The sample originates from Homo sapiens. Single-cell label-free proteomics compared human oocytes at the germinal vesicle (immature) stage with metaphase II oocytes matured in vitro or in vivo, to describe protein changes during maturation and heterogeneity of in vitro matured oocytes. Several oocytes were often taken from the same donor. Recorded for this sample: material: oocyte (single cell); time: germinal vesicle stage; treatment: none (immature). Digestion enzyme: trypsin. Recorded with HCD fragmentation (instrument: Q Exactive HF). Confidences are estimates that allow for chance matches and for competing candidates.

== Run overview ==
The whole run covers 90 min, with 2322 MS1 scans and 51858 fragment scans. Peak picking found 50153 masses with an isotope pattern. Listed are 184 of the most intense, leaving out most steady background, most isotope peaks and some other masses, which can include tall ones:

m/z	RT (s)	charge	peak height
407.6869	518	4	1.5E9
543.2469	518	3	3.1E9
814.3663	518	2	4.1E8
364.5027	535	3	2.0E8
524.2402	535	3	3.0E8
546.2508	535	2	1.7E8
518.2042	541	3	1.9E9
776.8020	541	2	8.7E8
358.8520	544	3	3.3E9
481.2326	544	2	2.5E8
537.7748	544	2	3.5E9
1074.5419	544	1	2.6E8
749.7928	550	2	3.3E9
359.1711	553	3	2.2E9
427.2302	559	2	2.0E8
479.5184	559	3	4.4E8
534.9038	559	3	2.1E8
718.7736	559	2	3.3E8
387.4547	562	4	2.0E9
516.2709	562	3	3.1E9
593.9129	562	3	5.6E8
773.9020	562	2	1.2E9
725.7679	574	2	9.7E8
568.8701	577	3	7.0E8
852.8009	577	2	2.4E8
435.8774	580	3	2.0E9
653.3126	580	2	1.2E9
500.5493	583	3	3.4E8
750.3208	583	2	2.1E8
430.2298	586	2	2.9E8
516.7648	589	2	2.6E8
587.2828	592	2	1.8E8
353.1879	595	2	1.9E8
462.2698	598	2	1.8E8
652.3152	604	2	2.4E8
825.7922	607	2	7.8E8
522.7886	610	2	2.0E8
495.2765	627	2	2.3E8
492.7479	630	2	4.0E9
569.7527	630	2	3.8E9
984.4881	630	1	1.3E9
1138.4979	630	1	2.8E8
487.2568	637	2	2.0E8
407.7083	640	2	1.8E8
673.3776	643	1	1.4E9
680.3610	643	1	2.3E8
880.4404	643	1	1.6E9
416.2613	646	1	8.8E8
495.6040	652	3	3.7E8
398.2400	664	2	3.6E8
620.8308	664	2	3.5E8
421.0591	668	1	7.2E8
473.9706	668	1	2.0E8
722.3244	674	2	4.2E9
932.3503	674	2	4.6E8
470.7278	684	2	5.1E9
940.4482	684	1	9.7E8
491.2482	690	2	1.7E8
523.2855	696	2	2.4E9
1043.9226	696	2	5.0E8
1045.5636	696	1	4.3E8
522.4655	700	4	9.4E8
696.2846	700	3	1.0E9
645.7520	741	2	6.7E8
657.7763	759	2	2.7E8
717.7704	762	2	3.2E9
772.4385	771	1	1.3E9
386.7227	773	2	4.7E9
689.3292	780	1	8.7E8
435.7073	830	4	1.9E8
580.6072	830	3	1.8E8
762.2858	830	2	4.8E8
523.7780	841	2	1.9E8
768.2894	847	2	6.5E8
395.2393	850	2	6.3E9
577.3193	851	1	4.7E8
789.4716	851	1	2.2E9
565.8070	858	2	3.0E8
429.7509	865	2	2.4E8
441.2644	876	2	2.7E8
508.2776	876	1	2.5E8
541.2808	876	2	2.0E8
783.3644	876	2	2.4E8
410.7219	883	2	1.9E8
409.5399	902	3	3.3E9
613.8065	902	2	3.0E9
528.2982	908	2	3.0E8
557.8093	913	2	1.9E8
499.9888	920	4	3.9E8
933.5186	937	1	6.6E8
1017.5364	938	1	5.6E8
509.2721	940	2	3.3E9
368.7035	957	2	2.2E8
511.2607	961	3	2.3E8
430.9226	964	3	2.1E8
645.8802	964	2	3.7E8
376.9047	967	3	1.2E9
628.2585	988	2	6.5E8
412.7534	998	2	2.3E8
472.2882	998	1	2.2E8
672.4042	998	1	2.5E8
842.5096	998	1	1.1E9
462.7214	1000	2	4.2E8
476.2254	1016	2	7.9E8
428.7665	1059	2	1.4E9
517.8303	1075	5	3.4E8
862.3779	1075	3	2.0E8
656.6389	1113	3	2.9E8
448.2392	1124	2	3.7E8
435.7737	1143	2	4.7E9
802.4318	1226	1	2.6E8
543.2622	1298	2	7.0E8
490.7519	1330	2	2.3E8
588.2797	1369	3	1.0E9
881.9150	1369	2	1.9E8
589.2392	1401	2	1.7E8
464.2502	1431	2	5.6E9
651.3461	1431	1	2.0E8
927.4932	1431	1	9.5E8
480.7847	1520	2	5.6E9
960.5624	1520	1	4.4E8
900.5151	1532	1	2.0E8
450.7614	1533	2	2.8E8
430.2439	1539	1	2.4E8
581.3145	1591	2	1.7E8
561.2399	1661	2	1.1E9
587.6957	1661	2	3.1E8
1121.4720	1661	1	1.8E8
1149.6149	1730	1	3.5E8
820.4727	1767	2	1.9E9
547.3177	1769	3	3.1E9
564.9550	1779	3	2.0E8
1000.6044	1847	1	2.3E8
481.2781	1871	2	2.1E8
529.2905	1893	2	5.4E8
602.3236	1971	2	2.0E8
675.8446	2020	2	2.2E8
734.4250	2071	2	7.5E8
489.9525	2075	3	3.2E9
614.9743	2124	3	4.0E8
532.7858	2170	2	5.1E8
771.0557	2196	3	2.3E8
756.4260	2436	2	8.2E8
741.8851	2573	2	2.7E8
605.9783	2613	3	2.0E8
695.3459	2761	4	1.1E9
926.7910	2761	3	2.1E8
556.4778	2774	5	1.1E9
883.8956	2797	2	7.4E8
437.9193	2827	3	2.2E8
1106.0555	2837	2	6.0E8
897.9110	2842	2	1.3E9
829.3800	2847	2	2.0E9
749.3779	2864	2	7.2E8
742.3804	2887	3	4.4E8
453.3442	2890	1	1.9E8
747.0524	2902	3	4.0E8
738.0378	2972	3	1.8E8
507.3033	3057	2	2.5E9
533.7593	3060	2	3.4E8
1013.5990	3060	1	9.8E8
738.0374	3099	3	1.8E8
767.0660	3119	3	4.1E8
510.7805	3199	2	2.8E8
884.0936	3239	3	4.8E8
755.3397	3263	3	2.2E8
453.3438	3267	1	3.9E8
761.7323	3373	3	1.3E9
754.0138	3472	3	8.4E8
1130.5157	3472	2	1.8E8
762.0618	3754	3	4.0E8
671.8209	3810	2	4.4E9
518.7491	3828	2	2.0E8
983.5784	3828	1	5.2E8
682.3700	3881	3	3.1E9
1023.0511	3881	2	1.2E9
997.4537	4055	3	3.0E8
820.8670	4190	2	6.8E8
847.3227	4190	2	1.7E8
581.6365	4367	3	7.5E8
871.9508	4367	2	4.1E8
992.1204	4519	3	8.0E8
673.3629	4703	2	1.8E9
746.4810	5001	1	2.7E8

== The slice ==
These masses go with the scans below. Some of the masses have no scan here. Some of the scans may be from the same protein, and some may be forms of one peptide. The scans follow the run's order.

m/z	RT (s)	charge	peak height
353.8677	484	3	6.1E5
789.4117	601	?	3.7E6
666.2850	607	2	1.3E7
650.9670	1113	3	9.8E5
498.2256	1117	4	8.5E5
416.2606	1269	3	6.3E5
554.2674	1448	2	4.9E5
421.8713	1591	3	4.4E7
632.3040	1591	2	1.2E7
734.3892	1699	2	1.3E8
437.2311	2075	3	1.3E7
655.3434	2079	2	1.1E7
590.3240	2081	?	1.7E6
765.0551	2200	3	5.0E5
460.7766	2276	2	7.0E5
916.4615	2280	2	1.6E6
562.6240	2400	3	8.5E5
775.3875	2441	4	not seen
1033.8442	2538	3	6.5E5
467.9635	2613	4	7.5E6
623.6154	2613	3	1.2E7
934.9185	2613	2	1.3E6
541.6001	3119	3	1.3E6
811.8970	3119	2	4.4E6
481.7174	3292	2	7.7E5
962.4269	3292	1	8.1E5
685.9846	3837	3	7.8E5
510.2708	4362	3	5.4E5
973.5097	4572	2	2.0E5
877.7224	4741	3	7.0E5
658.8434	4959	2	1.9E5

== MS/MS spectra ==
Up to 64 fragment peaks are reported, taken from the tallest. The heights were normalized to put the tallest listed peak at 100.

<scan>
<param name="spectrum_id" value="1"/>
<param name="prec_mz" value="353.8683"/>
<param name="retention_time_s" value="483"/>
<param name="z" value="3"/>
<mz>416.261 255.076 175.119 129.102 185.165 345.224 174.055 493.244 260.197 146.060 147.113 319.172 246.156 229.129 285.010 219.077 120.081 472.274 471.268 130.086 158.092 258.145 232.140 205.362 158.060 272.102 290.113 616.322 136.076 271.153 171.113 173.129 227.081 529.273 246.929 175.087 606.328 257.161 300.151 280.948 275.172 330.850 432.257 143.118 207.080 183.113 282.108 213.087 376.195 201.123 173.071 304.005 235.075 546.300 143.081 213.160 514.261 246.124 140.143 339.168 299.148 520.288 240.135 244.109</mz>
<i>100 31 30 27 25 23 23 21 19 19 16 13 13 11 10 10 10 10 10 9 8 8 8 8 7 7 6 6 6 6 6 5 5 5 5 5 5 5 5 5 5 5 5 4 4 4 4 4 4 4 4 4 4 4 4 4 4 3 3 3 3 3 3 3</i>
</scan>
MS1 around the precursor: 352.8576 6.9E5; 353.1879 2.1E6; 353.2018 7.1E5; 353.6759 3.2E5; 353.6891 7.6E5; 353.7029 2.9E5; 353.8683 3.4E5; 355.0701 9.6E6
Identified fragments:
mz,ion
175.119,y1
319.172,y3
158.092,y1-NH3
232.140,y2
529.273,y5-NH3
432.257,y4
546.300,y5
Interpretation: KSGQLNLSGR
ID confidence: very likely

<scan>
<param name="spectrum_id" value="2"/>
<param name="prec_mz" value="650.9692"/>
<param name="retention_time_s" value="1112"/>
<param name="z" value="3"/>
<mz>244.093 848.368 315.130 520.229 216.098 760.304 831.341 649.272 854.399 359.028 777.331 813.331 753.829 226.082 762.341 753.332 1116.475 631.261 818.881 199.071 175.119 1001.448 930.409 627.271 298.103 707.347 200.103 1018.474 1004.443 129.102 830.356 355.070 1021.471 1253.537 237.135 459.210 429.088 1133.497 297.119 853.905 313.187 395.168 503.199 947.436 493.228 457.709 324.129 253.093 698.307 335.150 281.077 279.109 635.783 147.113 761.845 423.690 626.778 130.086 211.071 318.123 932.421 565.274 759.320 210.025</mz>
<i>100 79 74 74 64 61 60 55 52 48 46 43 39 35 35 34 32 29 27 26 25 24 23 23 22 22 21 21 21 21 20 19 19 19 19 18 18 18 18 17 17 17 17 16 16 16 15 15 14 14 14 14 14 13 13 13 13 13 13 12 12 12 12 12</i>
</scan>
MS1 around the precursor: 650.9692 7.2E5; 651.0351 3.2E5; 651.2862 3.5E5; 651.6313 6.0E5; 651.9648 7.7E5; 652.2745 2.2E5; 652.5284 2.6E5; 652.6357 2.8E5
Identified fragments: none
Interpretation: unassigned

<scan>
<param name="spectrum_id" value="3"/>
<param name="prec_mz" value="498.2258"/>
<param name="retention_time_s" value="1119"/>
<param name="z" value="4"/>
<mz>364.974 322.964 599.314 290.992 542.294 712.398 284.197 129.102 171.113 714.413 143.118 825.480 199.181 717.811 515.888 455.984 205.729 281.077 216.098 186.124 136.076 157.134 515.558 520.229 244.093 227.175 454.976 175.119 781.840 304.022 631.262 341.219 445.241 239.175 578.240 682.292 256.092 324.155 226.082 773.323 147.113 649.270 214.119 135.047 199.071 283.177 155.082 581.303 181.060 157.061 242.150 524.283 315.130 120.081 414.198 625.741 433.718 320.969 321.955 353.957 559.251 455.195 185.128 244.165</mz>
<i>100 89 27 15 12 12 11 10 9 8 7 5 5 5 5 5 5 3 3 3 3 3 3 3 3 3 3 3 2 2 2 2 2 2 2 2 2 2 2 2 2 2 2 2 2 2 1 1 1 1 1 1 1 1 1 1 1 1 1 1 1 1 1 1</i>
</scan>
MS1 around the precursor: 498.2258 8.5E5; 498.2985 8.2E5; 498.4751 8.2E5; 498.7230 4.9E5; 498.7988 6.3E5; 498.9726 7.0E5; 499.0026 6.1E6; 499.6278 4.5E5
Identified fragments:
mz,ion
717.811,y13²⁺
216.098,a2
520.229,y4
244.093,b2
175.119,y1
781.840,y14²⁺
631.262,y5-H2O
578.240,y10²⁺
682.292,y12²⁺
226.082,b2-H2O
773.323,y14-NH3²⁺
649.270,y5
315.130,b3
559.251,y15³⁺
455.195,y12³⁺
Interpretation: NEAIQAAHDAVAQEGQC[+57.0215]R + a sodium ion in place of a proton (+21.982 Da) (site open)
ID confidence: toss-up

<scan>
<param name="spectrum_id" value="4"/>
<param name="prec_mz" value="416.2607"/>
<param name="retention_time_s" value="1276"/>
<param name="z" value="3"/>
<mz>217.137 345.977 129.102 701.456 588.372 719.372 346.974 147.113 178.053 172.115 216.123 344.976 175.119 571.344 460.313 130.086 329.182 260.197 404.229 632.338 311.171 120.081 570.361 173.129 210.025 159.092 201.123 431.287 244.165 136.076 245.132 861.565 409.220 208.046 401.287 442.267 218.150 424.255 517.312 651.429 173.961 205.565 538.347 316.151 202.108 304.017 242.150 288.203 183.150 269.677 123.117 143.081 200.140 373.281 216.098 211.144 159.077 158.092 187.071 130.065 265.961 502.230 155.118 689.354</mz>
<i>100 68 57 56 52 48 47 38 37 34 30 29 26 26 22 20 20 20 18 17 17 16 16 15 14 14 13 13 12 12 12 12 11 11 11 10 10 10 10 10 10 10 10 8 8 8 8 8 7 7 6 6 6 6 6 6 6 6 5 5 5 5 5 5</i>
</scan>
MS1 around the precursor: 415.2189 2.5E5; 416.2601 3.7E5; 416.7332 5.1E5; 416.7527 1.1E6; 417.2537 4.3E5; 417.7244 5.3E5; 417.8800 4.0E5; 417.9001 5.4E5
Identified fragments:
mz,ion
588.372,y10²⁺
175.119,y1
431.287,y7²⁺
861.565,y7
401.287,y3
651.429,y5
538.347,y4
288.203,y2
269.677,y4²⁺
159.077,a2
158.092,y1-NH3
187.071,b2
Interpretation: ADAKPLLHILR
ID confidence: very likely

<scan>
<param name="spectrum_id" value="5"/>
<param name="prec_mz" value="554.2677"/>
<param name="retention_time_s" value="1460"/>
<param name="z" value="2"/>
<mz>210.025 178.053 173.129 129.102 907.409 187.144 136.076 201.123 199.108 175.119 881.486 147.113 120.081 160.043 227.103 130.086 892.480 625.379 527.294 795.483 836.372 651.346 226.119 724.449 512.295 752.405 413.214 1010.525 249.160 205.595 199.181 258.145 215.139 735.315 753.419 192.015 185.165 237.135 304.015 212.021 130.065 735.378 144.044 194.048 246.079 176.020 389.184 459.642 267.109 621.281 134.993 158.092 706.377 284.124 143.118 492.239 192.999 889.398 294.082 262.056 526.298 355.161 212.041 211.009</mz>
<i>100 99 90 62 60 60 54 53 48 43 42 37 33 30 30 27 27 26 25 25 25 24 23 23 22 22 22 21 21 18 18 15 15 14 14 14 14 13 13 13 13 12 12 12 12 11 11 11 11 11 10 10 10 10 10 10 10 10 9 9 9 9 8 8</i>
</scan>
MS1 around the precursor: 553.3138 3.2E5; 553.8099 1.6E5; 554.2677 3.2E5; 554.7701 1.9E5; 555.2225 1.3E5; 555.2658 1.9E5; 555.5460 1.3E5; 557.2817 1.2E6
Identified fragments:
mz,ion
173.129,a2
907.409,y7
201.123,b2
175.119,y1
836.372,y6
621.281,y4
158.092,y1-NH3
492.239,y3
889.398,y7-H2O
Interpretation: SLATNEMWR
ID confidence: near certain

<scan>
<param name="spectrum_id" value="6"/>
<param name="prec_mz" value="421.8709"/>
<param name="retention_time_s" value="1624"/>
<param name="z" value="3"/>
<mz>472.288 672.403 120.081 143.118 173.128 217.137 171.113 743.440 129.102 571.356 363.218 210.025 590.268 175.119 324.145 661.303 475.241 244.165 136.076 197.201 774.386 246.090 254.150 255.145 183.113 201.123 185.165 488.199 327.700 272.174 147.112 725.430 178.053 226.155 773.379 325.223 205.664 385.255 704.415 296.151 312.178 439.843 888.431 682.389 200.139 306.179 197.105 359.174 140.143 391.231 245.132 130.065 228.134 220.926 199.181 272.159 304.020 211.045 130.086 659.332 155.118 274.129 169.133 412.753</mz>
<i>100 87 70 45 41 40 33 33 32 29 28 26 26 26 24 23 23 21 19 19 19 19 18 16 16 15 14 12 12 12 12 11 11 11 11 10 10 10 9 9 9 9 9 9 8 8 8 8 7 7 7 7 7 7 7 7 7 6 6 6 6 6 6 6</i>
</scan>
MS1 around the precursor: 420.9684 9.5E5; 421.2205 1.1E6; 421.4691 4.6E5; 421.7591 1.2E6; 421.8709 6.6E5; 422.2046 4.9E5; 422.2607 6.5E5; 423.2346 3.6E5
Identified fragments:
mz,ion
217.137,a2
590.268,y4
175.119,y1
661.303,y5
475.241,y3
136.076,imm. Y
774.386,y6
312.178,y2
888.431,y7
245.132,b2
Interpretation: MIMNLADYHR
ID confidence: near certain

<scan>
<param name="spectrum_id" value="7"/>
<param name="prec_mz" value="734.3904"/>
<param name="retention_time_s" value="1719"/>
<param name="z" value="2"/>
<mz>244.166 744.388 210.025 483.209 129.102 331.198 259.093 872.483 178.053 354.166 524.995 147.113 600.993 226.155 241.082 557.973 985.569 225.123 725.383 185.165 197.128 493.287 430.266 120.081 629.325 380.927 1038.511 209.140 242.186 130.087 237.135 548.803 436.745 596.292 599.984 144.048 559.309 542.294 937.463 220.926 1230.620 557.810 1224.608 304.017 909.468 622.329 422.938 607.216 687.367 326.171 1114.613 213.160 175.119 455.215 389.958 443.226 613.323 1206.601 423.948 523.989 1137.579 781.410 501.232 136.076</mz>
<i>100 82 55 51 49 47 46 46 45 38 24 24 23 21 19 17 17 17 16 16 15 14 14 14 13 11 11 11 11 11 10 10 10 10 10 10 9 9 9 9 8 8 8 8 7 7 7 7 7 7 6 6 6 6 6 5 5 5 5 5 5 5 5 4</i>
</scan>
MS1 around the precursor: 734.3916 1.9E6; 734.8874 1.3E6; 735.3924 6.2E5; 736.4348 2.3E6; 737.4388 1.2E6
Identified fragments:
mz,ion
244.166,y2
744.388,y7
483.209,b4
129.102,y1-H2O
331.198,y3
259.093,EE internal
872.483,y8
354.166,b3
147.113,y1
226.155,y2-H2O
241.082,EE-H2O internal
985.569,y9
225.123,b2
725.383,precursor-H2O²⁺
197.128,a2
493.287,y9²⁺
430.266,y4
1038.511,b9
242.186,LK internal
130.087,y1-NH3
548.803,y10-H2O²⁺
436.745,y8²⁺
596.292,b5
559.309,y5
557.810,y10²⁺
1224.608,b11
909.468,b8
622.329,y11²⁺
687.367,y6
326.171,a3
1114.613,y10
455.215,a4
443.226,KGQE internal
613.323,y11-H2O²⁺
1206.601,b11-H2O
1137.579,b10
781.410,b7
Interpretation: [-17.0265]-QIEELKGQEVSPK
ID confidence: near certain

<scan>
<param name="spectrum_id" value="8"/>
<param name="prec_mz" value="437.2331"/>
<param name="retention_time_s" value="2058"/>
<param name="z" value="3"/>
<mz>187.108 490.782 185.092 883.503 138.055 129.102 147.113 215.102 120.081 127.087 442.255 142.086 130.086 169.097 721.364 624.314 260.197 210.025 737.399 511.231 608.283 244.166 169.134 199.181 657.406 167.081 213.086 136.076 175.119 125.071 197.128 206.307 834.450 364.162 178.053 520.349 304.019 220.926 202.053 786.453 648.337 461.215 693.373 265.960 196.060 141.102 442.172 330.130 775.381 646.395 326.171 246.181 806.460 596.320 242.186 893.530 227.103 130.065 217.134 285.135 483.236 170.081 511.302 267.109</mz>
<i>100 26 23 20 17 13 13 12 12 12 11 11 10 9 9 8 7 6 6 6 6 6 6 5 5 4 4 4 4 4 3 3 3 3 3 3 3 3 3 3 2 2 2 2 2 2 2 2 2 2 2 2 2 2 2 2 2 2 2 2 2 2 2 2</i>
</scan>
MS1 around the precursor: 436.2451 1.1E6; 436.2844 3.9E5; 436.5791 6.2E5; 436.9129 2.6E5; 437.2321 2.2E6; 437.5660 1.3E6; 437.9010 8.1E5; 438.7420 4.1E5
Identified fragments:
mz,ion
187.108,a2
490.782,y8²⁺
185.092,DP-CO internal
883.503,y7
129.102,y1-H2O
147.113,y1
215.102,b2
120.081,imm. F
442.255,y7²⁺
130.086,y1-NH3
721.364,PPEHFI internal
624.314,PEHFI internal
260.197,y2
737.399,PEHFIL internal
511.231,PEHF internal
608.283,PPEHF internal
657.406,y5
213.086,DP internal
364.162,PEH internal
520.349,y4
786.453,y6
461.215,PPEH internal
330.130,b3
242.186,y2-H2O
227.103,PE internal
285.135,HF internal
511.302,HFIL internal
267.109,EH internal
Interpretation: DVDPPEHFILK
ID confidence: near certain

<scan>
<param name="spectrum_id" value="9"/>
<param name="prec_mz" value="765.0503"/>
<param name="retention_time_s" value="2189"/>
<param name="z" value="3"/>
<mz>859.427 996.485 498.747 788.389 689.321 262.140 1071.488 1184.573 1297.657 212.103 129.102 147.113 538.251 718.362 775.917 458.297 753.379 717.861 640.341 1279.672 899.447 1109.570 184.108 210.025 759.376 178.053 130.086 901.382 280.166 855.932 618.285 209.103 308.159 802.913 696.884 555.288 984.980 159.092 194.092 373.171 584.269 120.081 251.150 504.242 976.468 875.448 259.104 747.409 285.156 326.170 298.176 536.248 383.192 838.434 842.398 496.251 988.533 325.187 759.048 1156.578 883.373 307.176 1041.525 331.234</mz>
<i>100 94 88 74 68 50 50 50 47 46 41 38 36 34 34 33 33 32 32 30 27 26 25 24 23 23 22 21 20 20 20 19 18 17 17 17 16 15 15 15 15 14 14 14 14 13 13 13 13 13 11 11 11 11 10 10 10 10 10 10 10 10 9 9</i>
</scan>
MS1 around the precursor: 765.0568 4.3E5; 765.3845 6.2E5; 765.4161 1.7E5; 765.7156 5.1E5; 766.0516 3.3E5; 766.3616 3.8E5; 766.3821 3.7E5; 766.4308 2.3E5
Identified fragments:
mz,ion
859.427,y8
996.485,y9
498.747,y9²⁺
788.389,y7
689.321,y6
262.140,y2
1071.488,b11
1184.573,b12
1297.657,b13
212.103,b2
129.102,y1-H2O
147.113,y1
718.362,b14²⁺ 13C
775.917,y15²⁺
753.379,b15²⁺
717.861,b14²⁺
640.341,y12²⁺
1279.672,y12
899.447,y17²⁺
1109.570,y10
184.108,a2
759.376,precursor-NH3³⁺
130.086,y1-NH3
901.382,b9
855.932,y16²⁺
618.285,y5
209.103,HA internal
308.159,b3-NH3
802.913,b16²⁺
696.884,y13²⁺
555.288,y10²⁺
984.980,y19²⁺
194.092,b2-H2O
373.171,y3-NH3
251.150,IH internal
504.242,y4
976.468,y19-NH3²⁺
259.104,GNS internal
747.409,y14²⁺
285.156,IGN internal
838.434,b17²⁺
842.398,y8-NH3
496.251,b5
325.187,b3
759.048,precursor-H2O³⁺
1156.578,a12
883.373,b9-H2O
307.176,b3-H2O
1041.525,y20²⁺
Interpretation: QT[-18.0106]IGNSC[+57.0215]GTIGLIHAVANNQDK
ID confidence: very likely

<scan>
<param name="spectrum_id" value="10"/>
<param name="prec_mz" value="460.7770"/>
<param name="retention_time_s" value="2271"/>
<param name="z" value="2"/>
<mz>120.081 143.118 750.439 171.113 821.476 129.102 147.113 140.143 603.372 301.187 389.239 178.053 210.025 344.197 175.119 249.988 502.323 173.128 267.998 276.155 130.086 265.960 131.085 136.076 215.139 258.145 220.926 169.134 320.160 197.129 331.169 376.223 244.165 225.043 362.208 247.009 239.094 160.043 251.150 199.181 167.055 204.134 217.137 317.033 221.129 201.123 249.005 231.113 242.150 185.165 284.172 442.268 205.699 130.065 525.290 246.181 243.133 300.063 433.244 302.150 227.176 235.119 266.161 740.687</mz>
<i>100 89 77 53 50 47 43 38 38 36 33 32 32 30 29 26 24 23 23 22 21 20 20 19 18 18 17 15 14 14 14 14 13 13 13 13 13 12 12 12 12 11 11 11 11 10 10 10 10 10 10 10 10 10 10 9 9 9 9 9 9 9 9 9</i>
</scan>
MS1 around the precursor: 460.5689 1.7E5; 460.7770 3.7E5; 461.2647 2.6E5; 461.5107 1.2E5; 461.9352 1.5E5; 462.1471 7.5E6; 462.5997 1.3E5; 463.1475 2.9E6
Identified fragments:
mz,ion
120.081,imm. F
143.118,a2
750.439,y6
171.113,b2
821.476,y7
129.102,y1-H2O
147.113,y1
603.372,y5
389.239,y3
344.197,FTL-H2O internal
502.323,y4
276.155,y2
130.086,y1-NH3
215.139,TL internal
258.145,y2-H2O
320.160,AFT internal
197.129,TL-H2O internal
362.208,FTL internal
199.181,LL-CO internal
243.133,LE internal
433.244,AFTL internal
302.150,AFT-H2O internal
227.176,LL internal
Interpretation: VAFTLLEK
ID confidence: near certain

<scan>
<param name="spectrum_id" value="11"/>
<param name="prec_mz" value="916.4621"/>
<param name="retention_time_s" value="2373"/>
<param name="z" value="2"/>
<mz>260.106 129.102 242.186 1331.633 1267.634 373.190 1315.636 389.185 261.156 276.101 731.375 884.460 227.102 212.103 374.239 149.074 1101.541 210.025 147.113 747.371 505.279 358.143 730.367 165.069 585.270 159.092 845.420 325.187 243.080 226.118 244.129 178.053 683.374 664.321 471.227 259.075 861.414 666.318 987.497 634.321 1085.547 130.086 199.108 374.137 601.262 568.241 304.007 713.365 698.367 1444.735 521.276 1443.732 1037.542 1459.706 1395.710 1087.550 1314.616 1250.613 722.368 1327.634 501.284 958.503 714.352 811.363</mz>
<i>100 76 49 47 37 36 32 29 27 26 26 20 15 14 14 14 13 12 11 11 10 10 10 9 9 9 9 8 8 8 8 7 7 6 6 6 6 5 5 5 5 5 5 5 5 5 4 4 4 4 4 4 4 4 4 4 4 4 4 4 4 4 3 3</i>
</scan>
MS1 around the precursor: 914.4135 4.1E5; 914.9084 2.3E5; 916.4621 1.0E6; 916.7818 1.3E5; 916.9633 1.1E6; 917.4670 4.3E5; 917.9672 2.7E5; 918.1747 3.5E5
Identified fragments:
mz,ion
260.106,b2
129.102,y1-H2O
242.186,LK internal
1331.633,y11
1267.634,y11-CH4SO
373.190,b3
261.156,y2
731.375,y6
884.460,precursor-CH4SO²⁺
227.102,PE internal
212.103,NP internal
374.239,y3
1101.541,b9
147.113,y1
505.279,y4
358.143,PEM internal
730.367,y12²⁺
585.270,PEMLN internal
845.420,y7
325.187,INP internal
243.080,b2-NH3
244.129,y2-NH3
664.321,b11²⁺
471.227,PEML internal
666.318,y11²⁺
987.497,b8
634.321,y5
130.086,y1-NH3
199.108,PE-CO internal
374.137,PM[+15.9949]E internal
601.262,PM[+15.9949]EIN internal
713.365,y6-H2O
698.367,y12-CH4SO²⁺
1037.542,b9-CH4SO
1087.550,y9
1314.616,y11-NH3
1327.634,b11
501.284,b4
958.503,y8
714.352,y6-NH3
Interpretation: MQLKPM[+15.9949]EINPEMLNK
ID confidence: near certain

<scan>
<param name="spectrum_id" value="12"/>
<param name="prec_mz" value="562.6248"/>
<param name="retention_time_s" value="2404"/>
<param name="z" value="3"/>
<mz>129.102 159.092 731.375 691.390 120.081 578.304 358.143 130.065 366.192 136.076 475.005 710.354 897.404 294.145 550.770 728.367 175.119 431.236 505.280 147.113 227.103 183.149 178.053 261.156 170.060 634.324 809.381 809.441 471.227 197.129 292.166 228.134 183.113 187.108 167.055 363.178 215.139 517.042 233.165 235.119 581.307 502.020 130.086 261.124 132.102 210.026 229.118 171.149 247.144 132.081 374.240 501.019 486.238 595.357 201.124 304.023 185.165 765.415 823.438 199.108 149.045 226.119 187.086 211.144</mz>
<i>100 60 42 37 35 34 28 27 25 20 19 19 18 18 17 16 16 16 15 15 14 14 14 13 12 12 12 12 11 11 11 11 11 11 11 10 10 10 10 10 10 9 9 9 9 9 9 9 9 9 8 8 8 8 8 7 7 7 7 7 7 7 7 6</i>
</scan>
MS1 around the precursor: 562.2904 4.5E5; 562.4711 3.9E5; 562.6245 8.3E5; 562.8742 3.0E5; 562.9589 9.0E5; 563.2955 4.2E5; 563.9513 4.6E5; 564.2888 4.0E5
Relative to scan 11, the neutral mass is about 146.06 Da lighter. The peaks in common include that scan's y1, y2, y3, y4, y5 and y6.
Identified fragments:
mz,ion
129.102,y1-H2O
731.375,y6
358.143,PME internal
366.192,y6²⁺
710.354,b6-H2O
728.367,b6
505.280,y4
147.113,y1
261.156,y2
634.324,y5
471.227,PMEI internal
215.139,a2
581.307,b5-H2O
130.086,y1-NH3
374.240,y3
486.238,KPME internal
823.438,b7-H2O
Interpretation: Q[+0.9840]LKPMEINPEMLNK
ID confidence: very likely

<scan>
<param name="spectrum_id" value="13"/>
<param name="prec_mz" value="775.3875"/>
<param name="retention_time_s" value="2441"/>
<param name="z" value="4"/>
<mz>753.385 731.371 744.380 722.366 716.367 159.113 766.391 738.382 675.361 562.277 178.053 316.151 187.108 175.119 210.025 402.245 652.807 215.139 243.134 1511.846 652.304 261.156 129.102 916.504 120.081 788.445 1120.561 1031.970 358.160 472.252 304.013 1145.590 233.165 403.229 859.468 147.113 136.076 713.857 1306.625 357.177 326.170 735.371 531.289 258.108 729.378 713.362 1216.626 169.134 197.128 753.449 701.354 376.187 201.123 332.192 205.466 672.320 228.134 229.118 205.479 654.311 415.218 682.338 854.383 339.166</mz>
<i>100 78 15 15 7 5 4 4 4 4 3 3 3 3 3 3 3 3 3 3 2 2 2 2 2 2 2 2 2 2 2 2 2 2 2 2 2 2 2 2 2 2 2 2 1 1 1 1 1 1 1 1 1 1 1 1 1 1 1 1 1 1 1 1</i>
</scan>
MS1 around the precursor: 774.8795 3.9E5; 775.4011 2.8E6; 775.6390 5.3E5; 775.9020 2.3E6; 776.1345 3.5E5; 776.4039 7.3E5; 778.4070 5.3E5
Identified fragments:
mz,ion
753.385,b7-H2O
159.113,a2
316.151,b3
187.108,b2
261.156,y2
129.102,y1-H2O
1145.590,y11
403.229,y4
859.468,y8
147.113,y1
357.177,EVQ internal
326.170,PVE internal
531.289,y5
258.108,EAG internal
1216.626,y12
332.192,y3
672.320,b6
654.311,b6-H2O
415.218,b4
682.338,PVEVQE internal
339.166,EVQ-H2O internal
Interpretation: SVEVQEVGTQGSPVEVQEAGTQQSLQAANK
ID confidence: very likely

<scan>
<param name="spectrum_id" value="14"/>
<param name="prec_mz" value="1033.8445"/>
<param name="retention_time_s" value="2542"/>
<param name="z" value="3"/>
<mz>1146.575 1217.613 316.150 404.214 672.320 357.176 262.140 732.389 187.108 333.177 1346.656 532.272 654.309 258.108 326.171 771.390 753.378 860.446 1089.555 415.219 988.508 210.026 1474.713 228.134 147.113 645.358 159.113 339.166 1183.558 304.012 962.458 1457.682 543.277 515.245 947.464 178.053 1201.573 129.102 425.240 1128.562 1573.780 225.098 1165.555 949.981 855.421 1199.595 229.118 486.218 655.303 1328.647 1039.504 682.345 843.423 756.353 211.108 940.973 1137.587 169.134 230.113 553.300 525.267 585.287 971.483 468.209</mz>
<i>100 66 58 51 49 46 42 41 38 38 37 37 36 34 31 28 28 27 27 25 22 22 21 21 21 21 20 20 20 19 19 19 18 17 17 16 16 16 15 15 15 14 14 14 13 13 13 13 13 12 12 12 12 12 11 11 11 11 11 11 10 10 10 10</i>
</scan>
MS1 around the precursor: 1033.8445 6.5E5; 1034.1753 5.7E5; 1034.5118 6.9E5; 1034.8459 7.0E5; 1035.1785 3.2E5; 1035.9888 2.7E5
Relative to scan 13, the neutral mass is about 0.99 Da heavier. The peaks in common include scan 13's b2, b3, b4, b6 and y1. Moved by the same mass: that scan's y2 to 262.140, y3 to 333.177, y4 to 404.214, y5 to 532.272, y8 to 860.446.
Identified fragments:
mz,ion
1146.575,y11
1217.613,y12
316.150,b3
404.214,y4
672.320,b6
357.176,EVQ internal
262.140,y2
732.389,y7
187.108,b2
333.177,y3
1346.656,y13
532.272,y5
654.309,b6-H2O
258.108,QE internal
326.171,PVE internal
771.390,b7
753.378,b7-H2O
860.446,y8
1089.555,y10
415.219,b4
988.508,y9
1474.713,y14
228.134,VQ internal
147.113,y1
645.358,y6
159.113,a2
339.166,EVQ-H2O internal
1183.558,b12-H2O
1457.682,y14-NH3
543.277,b5
515.245,y5-NH3
1201.573,b12
129.102,y1-H2O
425.240,PVEV internal
1128.562,y11-H2O
1573.780,y15
949.981,y18²⁺
1199.595,y12-H2O
229.118,VE internal
486.218,EVQE internal
1328.647,y13-H2O
1039.504,b10-H2O
682.345,PVEVQE internal
843.423,y8-NH3
211.108,VE-H2O internal
940.973,y18-H2O²⁺
230.113,TQ internal
553.300,PVEVQ internal
525.267,b5-H2O
971.483,y9-NH3
Interpretation: SVEVQEVGTQGSPVEVQEAGTQQSLQAAN[+0.9840]K
ID confidence: near certain

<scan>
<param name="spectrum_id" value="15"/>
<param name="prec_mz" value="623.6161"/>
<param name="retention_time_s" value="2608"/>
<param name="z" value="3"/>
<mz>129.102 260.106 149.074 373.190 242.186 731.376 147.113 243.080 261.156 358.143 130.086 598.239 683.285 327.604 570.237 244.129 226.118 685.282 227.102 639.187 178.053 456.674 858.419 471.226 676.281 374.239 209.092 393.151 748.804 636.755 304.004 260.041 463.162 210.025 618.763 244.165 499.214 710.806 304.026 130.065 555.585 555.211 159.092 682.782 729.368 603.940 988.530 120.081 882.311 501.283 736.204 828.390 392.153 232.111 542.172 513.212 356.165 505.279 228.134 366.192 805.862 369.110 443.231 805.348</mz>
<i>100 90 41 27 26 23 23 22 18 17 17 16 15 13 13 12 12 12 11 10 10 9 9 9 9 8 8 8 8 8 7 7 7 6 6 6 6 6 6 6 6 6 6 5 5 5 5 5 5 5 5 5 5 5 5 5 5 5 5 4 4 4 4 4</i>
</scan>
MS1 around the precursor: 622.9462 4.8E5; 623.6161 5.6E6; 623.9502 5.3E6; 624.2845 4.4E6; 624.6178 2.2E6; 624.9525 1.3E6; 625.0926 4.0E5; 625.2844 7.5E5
Relative to scan 11, the neutral mass is about 36.92 Da heavier. The peaks in common include that scan's b2, b3, b4, y1, y2, y3, y4 and y6. Shifted by that mass, divided by the ion's charge: that scan's b11²⁺ to 682.782.
Identified fragments:
mz,ion
129.102,y1-H2O
260.106,b2
373.190,b3
731.376,y6
147.113,y1
243.080,b2-NH3
261.156,y2
358.143,PEM internal
130.086,y1-NH3
244.129,y2-NH3
471.226,PEML internal
374.239,y3
682.782,b11²⁺
501.283,b4
828.390,y7-NH3
232.111,a2
356.165,b3-NH3
505.279,y4
366.192,y6²⁺
Interpretation: MQLKPMEINPEMLNK with an iron(III) ion in place of three protons (+52.911 Da); the site is not settled
ID confidence: very likely

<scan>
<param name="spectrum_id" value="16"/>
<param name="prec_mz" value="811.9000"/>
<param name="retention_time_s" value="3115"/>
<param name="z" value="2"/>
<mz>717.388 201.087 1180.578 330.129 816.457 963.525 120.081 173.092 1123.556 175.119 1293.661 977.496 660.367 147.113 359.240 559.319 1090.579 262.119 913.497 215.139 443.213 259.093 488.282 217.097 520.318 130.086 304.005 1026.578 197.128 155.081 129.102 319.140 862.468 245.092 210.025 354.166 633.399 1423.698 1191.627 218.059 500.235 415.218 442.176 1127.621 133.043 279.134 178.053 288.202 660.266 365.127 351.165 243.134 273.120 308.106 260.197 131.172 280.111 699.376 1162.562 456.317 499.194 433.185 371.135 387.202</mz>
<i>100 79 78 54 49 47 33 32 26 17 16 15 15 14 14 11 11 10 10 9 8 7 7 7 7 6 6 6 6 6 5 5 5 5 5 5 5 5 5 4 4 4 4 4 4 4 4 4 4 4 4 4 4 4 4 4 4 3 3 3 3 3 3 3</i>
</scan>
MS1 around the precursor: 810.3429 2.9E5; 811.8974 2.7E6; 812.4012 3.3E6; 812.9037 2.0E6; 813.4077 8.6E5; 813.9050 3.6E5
Identified fragments:
mz,ion
717.388,y7
201.087,b2
1180.578,y11
330.129,b3
816.457,y8
963.525,y9
120.081,imm. F
173.092,a2
1123.556,y10
175.119,y1
1293.661,y12
660.367,y6
359.240,y3
559.319,y5
215.139,EL-CO internal
443.213,b4
259.093,EE internal
488.282,y4
218.059,GC[+57.0215] internal
500.235,b5
415.218,a4
133.043,imm. C(cam)
288.202,y2
660.266,b6
365.127,GC[+57.0215]F internal
243.134,EL internal
308.106,C[+57.0215]F internal
280.111,C[+57.0215]F-CO internal
699.376,y7-H2O
1162.562,y11-H2O
Interpretation: AEELGC[+57.0215]FVGTAEALR
ID confidence: near certain

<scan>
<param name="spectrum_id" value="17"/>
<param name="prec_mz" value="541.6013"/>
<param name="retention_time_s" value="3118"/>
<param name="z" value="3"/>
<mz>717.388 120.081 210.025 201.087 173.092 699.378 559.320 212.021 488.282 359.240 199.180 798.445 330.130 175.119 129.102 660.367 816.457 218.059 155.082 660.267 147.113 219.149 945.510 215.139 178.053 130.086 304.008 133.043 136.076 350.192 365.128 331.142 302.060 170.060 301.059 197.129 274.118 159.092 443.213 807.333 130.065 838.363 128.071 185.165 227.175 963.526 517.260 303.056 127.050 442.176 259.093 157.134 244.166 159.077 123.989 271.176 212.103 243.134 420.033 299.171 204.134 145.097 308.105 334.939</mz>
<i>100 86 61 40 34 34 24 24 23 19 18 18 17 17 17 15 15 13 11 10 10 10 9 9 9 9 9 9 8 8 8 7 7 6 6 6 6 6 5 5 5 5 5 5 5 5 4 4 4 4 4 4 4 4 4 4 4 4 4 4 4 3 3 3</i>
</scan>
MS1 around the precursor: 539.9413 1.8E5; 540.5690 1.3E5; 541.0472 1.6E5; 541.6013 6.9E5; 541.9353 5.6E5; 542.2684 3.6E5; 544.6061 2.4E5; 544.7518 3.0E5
The same neutral mass as scan 16, in a different charge state and at about the same time. The peaks in common include that scan's y1, y3, y4, y5, y6, y7, y8 and y9.
Identified fragments:
mz,ion
717.388,y7
120.081,imm. F
201.087,b2
173.092,a2
699.378,y7-H2O
559.320,y5
488.282,y4
359.240,y3
798.445,y8-H2O
330.130,b3
175.119,y1
660.367,y6
816.457,y8
218.059,GC[+57.0215] internal
660.267,b6
945.510,y9-H2O
215.139,EL-CO internal
133.043,imm. C(cam)
350.192,y7-H2O²⁺
365.128,GC[+57.0215]F internal
331.142,LGC[+57.0215] internal
443.213,b4
807.333,b7
963.526,y9
259.093,EE internal
159.077,GT internal
271.176,y2-NH3
243.134,EL internal
308.105,C[+57.0215]F internal
Interpretation: AEELGC[+57.0215]FVGTAEALR
ID confidence: near certain

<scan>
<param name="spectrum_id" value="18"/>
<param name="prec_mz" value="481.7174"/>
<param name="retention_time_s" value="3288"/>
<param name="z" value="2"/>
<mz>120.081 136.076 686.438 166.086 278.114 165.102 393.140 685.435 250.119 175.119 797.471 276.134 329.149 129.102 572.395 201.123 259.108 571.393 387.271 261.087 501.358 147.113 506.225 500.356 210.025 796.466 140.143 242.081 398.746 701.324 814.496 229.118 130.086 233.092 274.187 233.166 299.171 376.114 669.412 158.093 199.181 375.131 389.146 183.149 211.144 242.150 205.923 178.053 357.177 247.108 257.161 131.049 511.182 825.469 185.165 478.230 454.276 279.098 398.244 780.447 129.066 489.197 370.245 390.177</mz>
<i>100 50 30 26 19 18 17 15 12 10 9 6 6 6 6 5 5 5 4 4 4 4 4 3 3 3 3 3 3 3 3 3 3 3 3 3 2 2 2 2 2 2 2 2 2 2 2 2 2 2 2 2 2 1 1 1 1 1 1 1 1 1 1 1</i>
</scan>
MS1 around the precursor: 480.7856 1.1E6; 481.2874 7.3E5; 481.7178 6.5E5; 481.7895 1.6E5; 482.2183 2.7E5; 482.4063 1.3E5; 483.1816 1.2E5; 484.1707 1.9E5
Identified fragments:
mz,ion
120.081,imm. F
136.076,imm. Y
166.086,y1
278.114,b2
393.140,b3
250.119,a2
329.149,y2
201.123,DI-CO internal
261.087,b2-NH3
506.225,b4
229.118,DI internal
376.114,b3-NH3
375.131,b3-H2O
242.150,IQ internal
357.177,DIQ internal
478.230,a4
279.098,YD internal
489.197,b4-NH3
Interpretation: NYDIQYF
ID confidence: very likely

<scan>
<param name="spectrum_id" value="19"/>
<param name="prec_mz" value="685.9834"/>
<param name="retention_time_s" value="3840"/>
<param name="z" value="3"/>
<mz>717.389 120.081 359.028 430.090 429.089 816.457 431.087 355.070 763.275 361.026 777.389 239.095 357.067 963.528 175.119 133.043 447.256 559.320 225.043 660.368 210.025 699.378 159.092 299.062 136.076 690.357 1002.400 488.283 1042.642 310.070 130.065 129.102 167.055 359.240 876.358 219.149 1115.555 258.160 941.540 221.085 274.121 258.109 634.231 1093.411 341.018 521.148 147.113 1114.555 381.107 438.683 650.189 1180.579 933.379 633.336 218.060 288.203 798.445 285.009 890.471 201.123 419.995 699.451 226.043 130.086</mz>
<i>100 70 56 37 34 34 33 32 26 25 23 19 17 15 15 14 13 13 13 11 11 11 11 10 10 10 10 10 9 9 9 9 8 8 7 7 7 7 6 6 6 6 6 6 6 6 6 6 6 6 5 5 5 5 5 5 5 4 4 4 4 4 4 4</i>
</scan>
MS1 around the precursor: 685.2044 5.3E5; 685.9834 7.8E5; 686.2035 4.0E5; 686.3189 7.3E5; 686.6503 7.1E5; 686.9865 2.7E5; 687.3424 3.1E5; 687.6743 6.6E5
Against scan 16, the neutral mass is about 433.14 Da heavier. The peaks in common include that scan's y3, y4, y5, y6, y7, y8, y9 and y11. Moved by the same mass: scan 16's b2 to 634.231 (b5 here), b3 to 763.275 (b6 here), b4 to 876.358 (b7 here), b5 to 933.379 (b8 here), b6 to 1093.411 (b9 here).
Identified fragments:
mz,ion
717.389,y7
120.081,imm. F
816.457,y8
763.275,b6
963.528,y9
175.119,y1
133.043,imm. C(cam)
559.320,y5
660.368,y6
699.378,y7-H2O
488.283,y4
359.240,y3
876.358,b7
274.121,b2
634.231,b5
1093.411,b9
521.148,C[+57.0215]C[+57.0215]AE internal
1180.579,y11
933.379,b8
288.203,y2
798.445,y8-H2O
Interpretation: IC[+57.0215]C[+57.0215]AEELGC[+57.0215]FVGTAEALR
ID confidence: near certain

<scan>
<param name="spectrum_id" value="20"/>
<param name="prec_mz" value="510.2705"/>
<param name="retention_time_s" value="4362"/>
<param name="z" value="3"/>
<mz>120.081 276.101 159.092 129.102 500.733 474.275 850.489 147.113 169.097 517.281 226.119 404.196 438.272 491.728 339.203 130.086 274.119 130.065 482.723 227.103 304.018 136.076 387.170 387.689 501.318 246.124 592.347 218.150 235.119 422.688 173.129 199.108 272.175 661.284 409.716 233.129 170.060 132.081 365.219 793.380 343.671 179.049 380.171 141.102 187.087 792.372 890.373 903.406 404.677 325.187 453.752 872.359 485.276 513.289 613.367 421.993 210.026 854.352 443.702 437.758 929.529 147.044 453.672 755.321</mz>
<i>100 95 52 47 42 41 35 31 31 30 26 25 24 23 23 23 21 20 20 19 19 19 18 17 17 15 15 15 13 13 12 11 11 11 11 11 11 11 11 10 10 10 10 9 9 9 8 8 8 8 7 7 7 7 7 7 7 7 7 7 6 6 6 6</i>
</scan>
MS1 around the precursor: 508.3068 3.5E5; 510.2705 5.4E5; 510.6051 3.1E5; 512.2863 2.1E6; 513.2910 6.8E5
Identified fragments:
mz,ion
120.081,imm. F
276.101,y2
159.092,imm. W
517.281,y4
404.196,y3
438.272,b4
339.203,PQL internal
387.170,y3-NH3
592.347,b6
343.671,y5-NH3²⁺
179.049,y1
325.187,b3
Interpretation: VPQLPGFSWIKPC[+57.0215]
ID confidence: near certain

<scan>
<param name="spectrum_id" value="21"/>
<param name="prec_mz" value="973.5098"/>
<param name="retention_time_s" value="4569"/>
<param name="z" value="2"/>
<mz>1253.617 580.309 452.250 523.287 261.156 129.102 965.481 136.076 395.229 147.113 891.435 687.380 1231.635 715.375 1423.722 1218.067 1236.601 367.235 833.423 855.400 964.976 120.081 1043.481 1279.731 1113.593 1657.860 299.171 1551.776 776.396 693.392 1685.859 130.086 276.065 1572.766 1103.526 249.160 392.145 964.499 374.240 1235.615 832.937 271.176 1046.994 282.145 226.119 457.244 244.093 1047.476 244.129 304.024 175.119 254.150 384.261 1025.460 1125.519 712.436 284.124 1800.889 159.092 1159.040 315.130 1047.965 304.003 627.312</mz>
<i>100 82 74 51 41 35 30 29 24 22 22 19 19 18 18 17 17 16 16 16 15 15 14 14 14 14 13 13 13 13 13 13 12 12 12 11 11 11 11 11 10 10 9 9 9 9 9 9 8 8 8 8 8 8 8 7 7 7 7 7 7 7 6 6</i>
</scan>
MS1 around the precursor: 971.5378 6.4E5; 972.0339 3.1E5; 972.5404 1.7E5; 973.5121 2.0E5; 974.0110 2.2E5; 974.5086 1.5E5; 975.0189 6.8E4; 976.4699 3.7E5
Identified fragments:
mz,ion
261.156,b2
129.102,y1-H2O
965.481,precursor-NH3²⁺ 13C
147.113,y1
891.435,b15-H2O²⁺
1423.722,b12-H2O
964.976,precursor-NH3²⁺
120.081,imm. F
1657.860,a14
776.396,b7-CH4SO
1685.859,b14
130.086,y1-NH3
1572.766,b13
964.499,precursor-H2O²⁺
374.240,b3
244.129,y2-NH3
Interpretation: IFITMM[+15.9949]SKSVRMMLNK
ID confidence: toss-up
Next best: IFITM[+15.9949]MSKSVRMMLNK - long shot; IFITMMSKSVRM[+15.9949]MLNK - long shot; IFITMMSKSVRMM[+15.9949]LNK - long shot
These differ only in where the modification sits.

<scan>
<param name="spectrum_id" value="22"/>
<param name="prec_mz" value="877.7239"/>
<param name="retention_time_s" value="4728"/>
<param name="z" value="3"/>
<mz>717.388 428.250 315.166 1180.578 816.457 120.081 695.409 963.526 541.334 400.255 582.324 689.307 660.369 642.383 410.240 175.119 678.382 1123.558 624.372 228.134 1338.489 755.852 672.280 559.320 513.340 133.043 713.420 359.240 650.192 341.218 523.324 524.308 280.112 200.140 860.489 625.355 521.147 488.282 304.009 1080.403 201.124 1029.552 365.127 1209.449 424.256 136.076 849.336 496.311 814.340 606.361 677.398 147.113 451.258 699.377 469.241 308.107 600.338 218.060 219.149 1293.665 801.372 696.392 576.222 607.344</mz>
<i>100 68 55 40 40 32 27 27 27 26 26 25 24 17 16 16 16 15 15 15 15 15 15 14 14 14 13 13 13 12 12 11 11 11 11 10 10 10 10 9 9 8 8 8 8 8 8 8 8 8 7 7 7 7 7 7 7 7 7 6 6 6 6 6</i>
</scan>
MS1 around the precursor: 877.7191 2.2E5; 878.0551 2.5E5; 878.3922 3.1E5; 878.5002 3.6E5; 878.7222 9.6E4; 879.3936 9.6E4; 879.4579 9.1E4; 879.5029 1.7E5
Compared with scan 19, this peptide measures about 575.22 Da heavier. The peaks in common include that scan's y3, y4, y5, y6, y7, y8, y9 and y11. Shifted by that mass: scan 19's b2 to 849.336 (b7 here), b5 to 1209.449 (b10 here), b6 to 1338.489 (b11 here).
Identified fragments:
mz,ion
717.388,y7
1180.578,y11
816.457,y8
120.081,imm. F
963.526,y9
689.307,b6
660.369,y6
175.119,y1
1123.558,y10
228.134,NI internal
1338.489,b11
672.280,b6-NH3
559.320,y5
133.043,a1
359.240,y3
280.112,a2
200.140,NI-CO internal
521.147,C[+57.0215]C[+57.0215]AE internal
488.282,y4
1080.403,b9
365.127,b3
1209.449,b10
849.336,b7
699.377,y7-H2O
308.107,b2
218.060,GC[+57.0215] internal
1293.665,y12
576.222,b5
Interpretation: C[+57.0215]FGPNIC[+57.0215]C[+57.0215]AEELGC[+57.0215]FVGTAEALR
ID confidence: near certain

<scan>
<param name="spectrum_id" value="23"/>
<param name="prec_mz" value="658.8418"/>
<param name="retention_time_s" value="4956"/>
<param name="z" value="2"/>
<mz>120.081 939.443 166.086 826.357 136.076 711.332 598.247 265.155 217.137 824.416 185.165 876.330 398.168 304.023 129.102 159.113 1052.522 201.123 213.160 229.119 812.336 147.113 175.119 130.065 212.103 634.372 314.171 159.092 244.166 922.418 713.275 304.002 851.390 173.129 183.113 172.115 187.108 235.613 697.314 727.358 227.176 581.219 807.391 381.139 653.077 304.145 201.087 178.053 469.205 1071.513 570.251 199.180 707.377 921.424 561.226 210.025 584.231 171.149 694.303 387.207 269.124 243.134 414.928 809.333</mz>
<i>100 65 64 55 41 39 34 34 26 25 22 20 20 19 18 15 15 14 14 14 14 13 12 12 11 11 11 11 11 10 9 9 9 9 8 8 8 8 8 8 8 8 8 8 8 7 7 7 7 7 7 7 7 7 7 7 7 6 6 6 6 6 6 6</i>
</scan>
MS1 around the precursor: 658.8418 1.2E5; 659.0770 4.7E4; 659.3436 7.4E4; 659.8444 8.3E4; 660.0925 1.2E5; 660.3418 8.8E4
Identified fragments:
mz,ion
120.081,imm. F
939.443,b9
166.086,y1
826.357,b8
598.247,PNGEAE internal
265.155,y2
398.168,PNGE internal
1052.522,b10
201.123,a2
229.119,b2
314.171,AEI internal
922.418,b9-NH3
697.314,b7
469.205,PNGEA internal
921.424,b9-H2O
269.124,PNG internal
809.333,b8-NH3
Interpretation: LDPNGEAEILVF
ID confidence: near certain

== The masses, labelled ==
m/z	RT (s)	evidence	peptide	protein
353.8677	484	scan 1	KSGQLNLSGR	LRRC40
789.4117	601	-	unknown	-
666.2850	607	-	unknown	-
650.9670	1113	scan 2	unknown	-
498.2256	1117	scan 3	NEAIQAAHDAVAQEGQC[+57.0215]R and a sodium ion in place of a proton (+21.982 Da), position not fixed by the fragments (only a guess)	UCHL1, if the peptide is right
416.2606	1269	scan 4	ADAKPLLHILR	PHEX
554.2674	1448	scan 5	SLATNEMWR	SSBP1
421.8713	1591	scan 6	MIMNLADYHR	KHDC3L
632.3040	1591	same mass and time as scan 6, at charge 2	MIMNLADYHR	KHDC3L
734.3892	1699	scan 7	[-17.0265]-QIEELKGQEVSPK	UCHL1
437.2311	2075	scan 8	DVDPPEHFILK	ARG2
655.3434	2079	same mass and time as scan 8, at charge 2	DVDPPEHFILK	ARG2
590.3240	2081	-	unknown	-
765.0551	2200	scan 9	QT[-18.0106]IGNSC[+57.0215]GTIGLIHAVANNQDK	UCHL1
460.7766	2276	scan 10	VAFTLLEK	YKT6
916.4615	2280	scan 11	MQLKPM[+15.9949]EINPEMLNK	UCHL1
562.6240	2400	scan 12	Q[+0.9840]LKPMEINPEMLNK	UCHL1
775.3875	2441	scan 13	SVEVQEVGTQGSPVEVQEAGTQQSLQAANK	KHDC3L
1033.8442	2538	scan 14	SVEVQEVGTQGSPVEVQEAGTQQSLQAAN[+0.9840]K	KHDC3L
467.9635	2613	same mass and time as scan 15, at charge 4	MQLKPMEINPEMLNK with an iron(III) ion in place of three protons (+52.911 Da); the site is not settled	UCHL1
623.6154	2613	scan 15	MQLKPMEINPEMLNK with an iron(III) ion in place of three protons (+52.911 Da) (unlocalised)	UCHL1
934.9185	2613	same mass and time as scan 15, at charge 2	MQLKPMEINPEMLNK + an iron(III) ion in place of three protons (+52.911 Da) (site open)	UCHL1
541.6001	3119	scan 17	AEELGC[+57.0215]FVGTAEALR	OXT
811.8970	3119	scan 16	AEELGC[+57.0215]FVGTAEALR	OXT
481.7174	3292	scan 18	NYDIQYF	ARG2
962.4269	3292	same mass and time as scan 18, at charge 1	NYDIQYF	ARG2
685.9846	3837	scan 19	IC[+57.0215]C[+57.0215]AEELGC[+57.0215]FVGTAEALR	OXT
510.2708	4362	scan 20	VPQLPGFSWIKPC[+57.0215]	ARG2
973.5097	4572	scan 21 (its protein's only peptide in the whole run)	IFITMM[+15.9949]SKSVRMMLNK (site uncertain)	CYP4Z2P (rests on one peptide)
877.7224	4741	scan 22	C[+57.0215]FGPNIC[+57.0215]C[+57.0215]AEELGC[+57.0215]FVGTAEALR	OXT
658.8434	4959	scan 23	LDPNGEAEILVF	KHDC3L

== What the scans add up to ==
- Scans 6, 13, 14 and 23: 3 peptides of KH domain-containing protein 3 (KHDC3L, Q587J8). These scans cover residues 79-90, 102-111 and 159-188 of its 217 residues.
- Scans 7, 9, 11, 12 and 15: 4 peptides of Ubiquitin carboxyl-terminal hydrolase isozyme L1 (UCHL1, P09936). These scans cover residues 1-15, 66-78 and 84-105 of its 223 residues. Scan 3 may belong here too.
- Scans 8, 18 and 20: 3 peptides of Arginase-2, mitochondrial (ARG2, P78540). These scans cover residues 175-187 and 200-217 of its 354 residues.
- Scans 16, 17, 19 and 22: 3 peptides of Oxytocin-neurophysin 1 (OXT, P01178). These scans cover residues 52-74 of its 125 residues.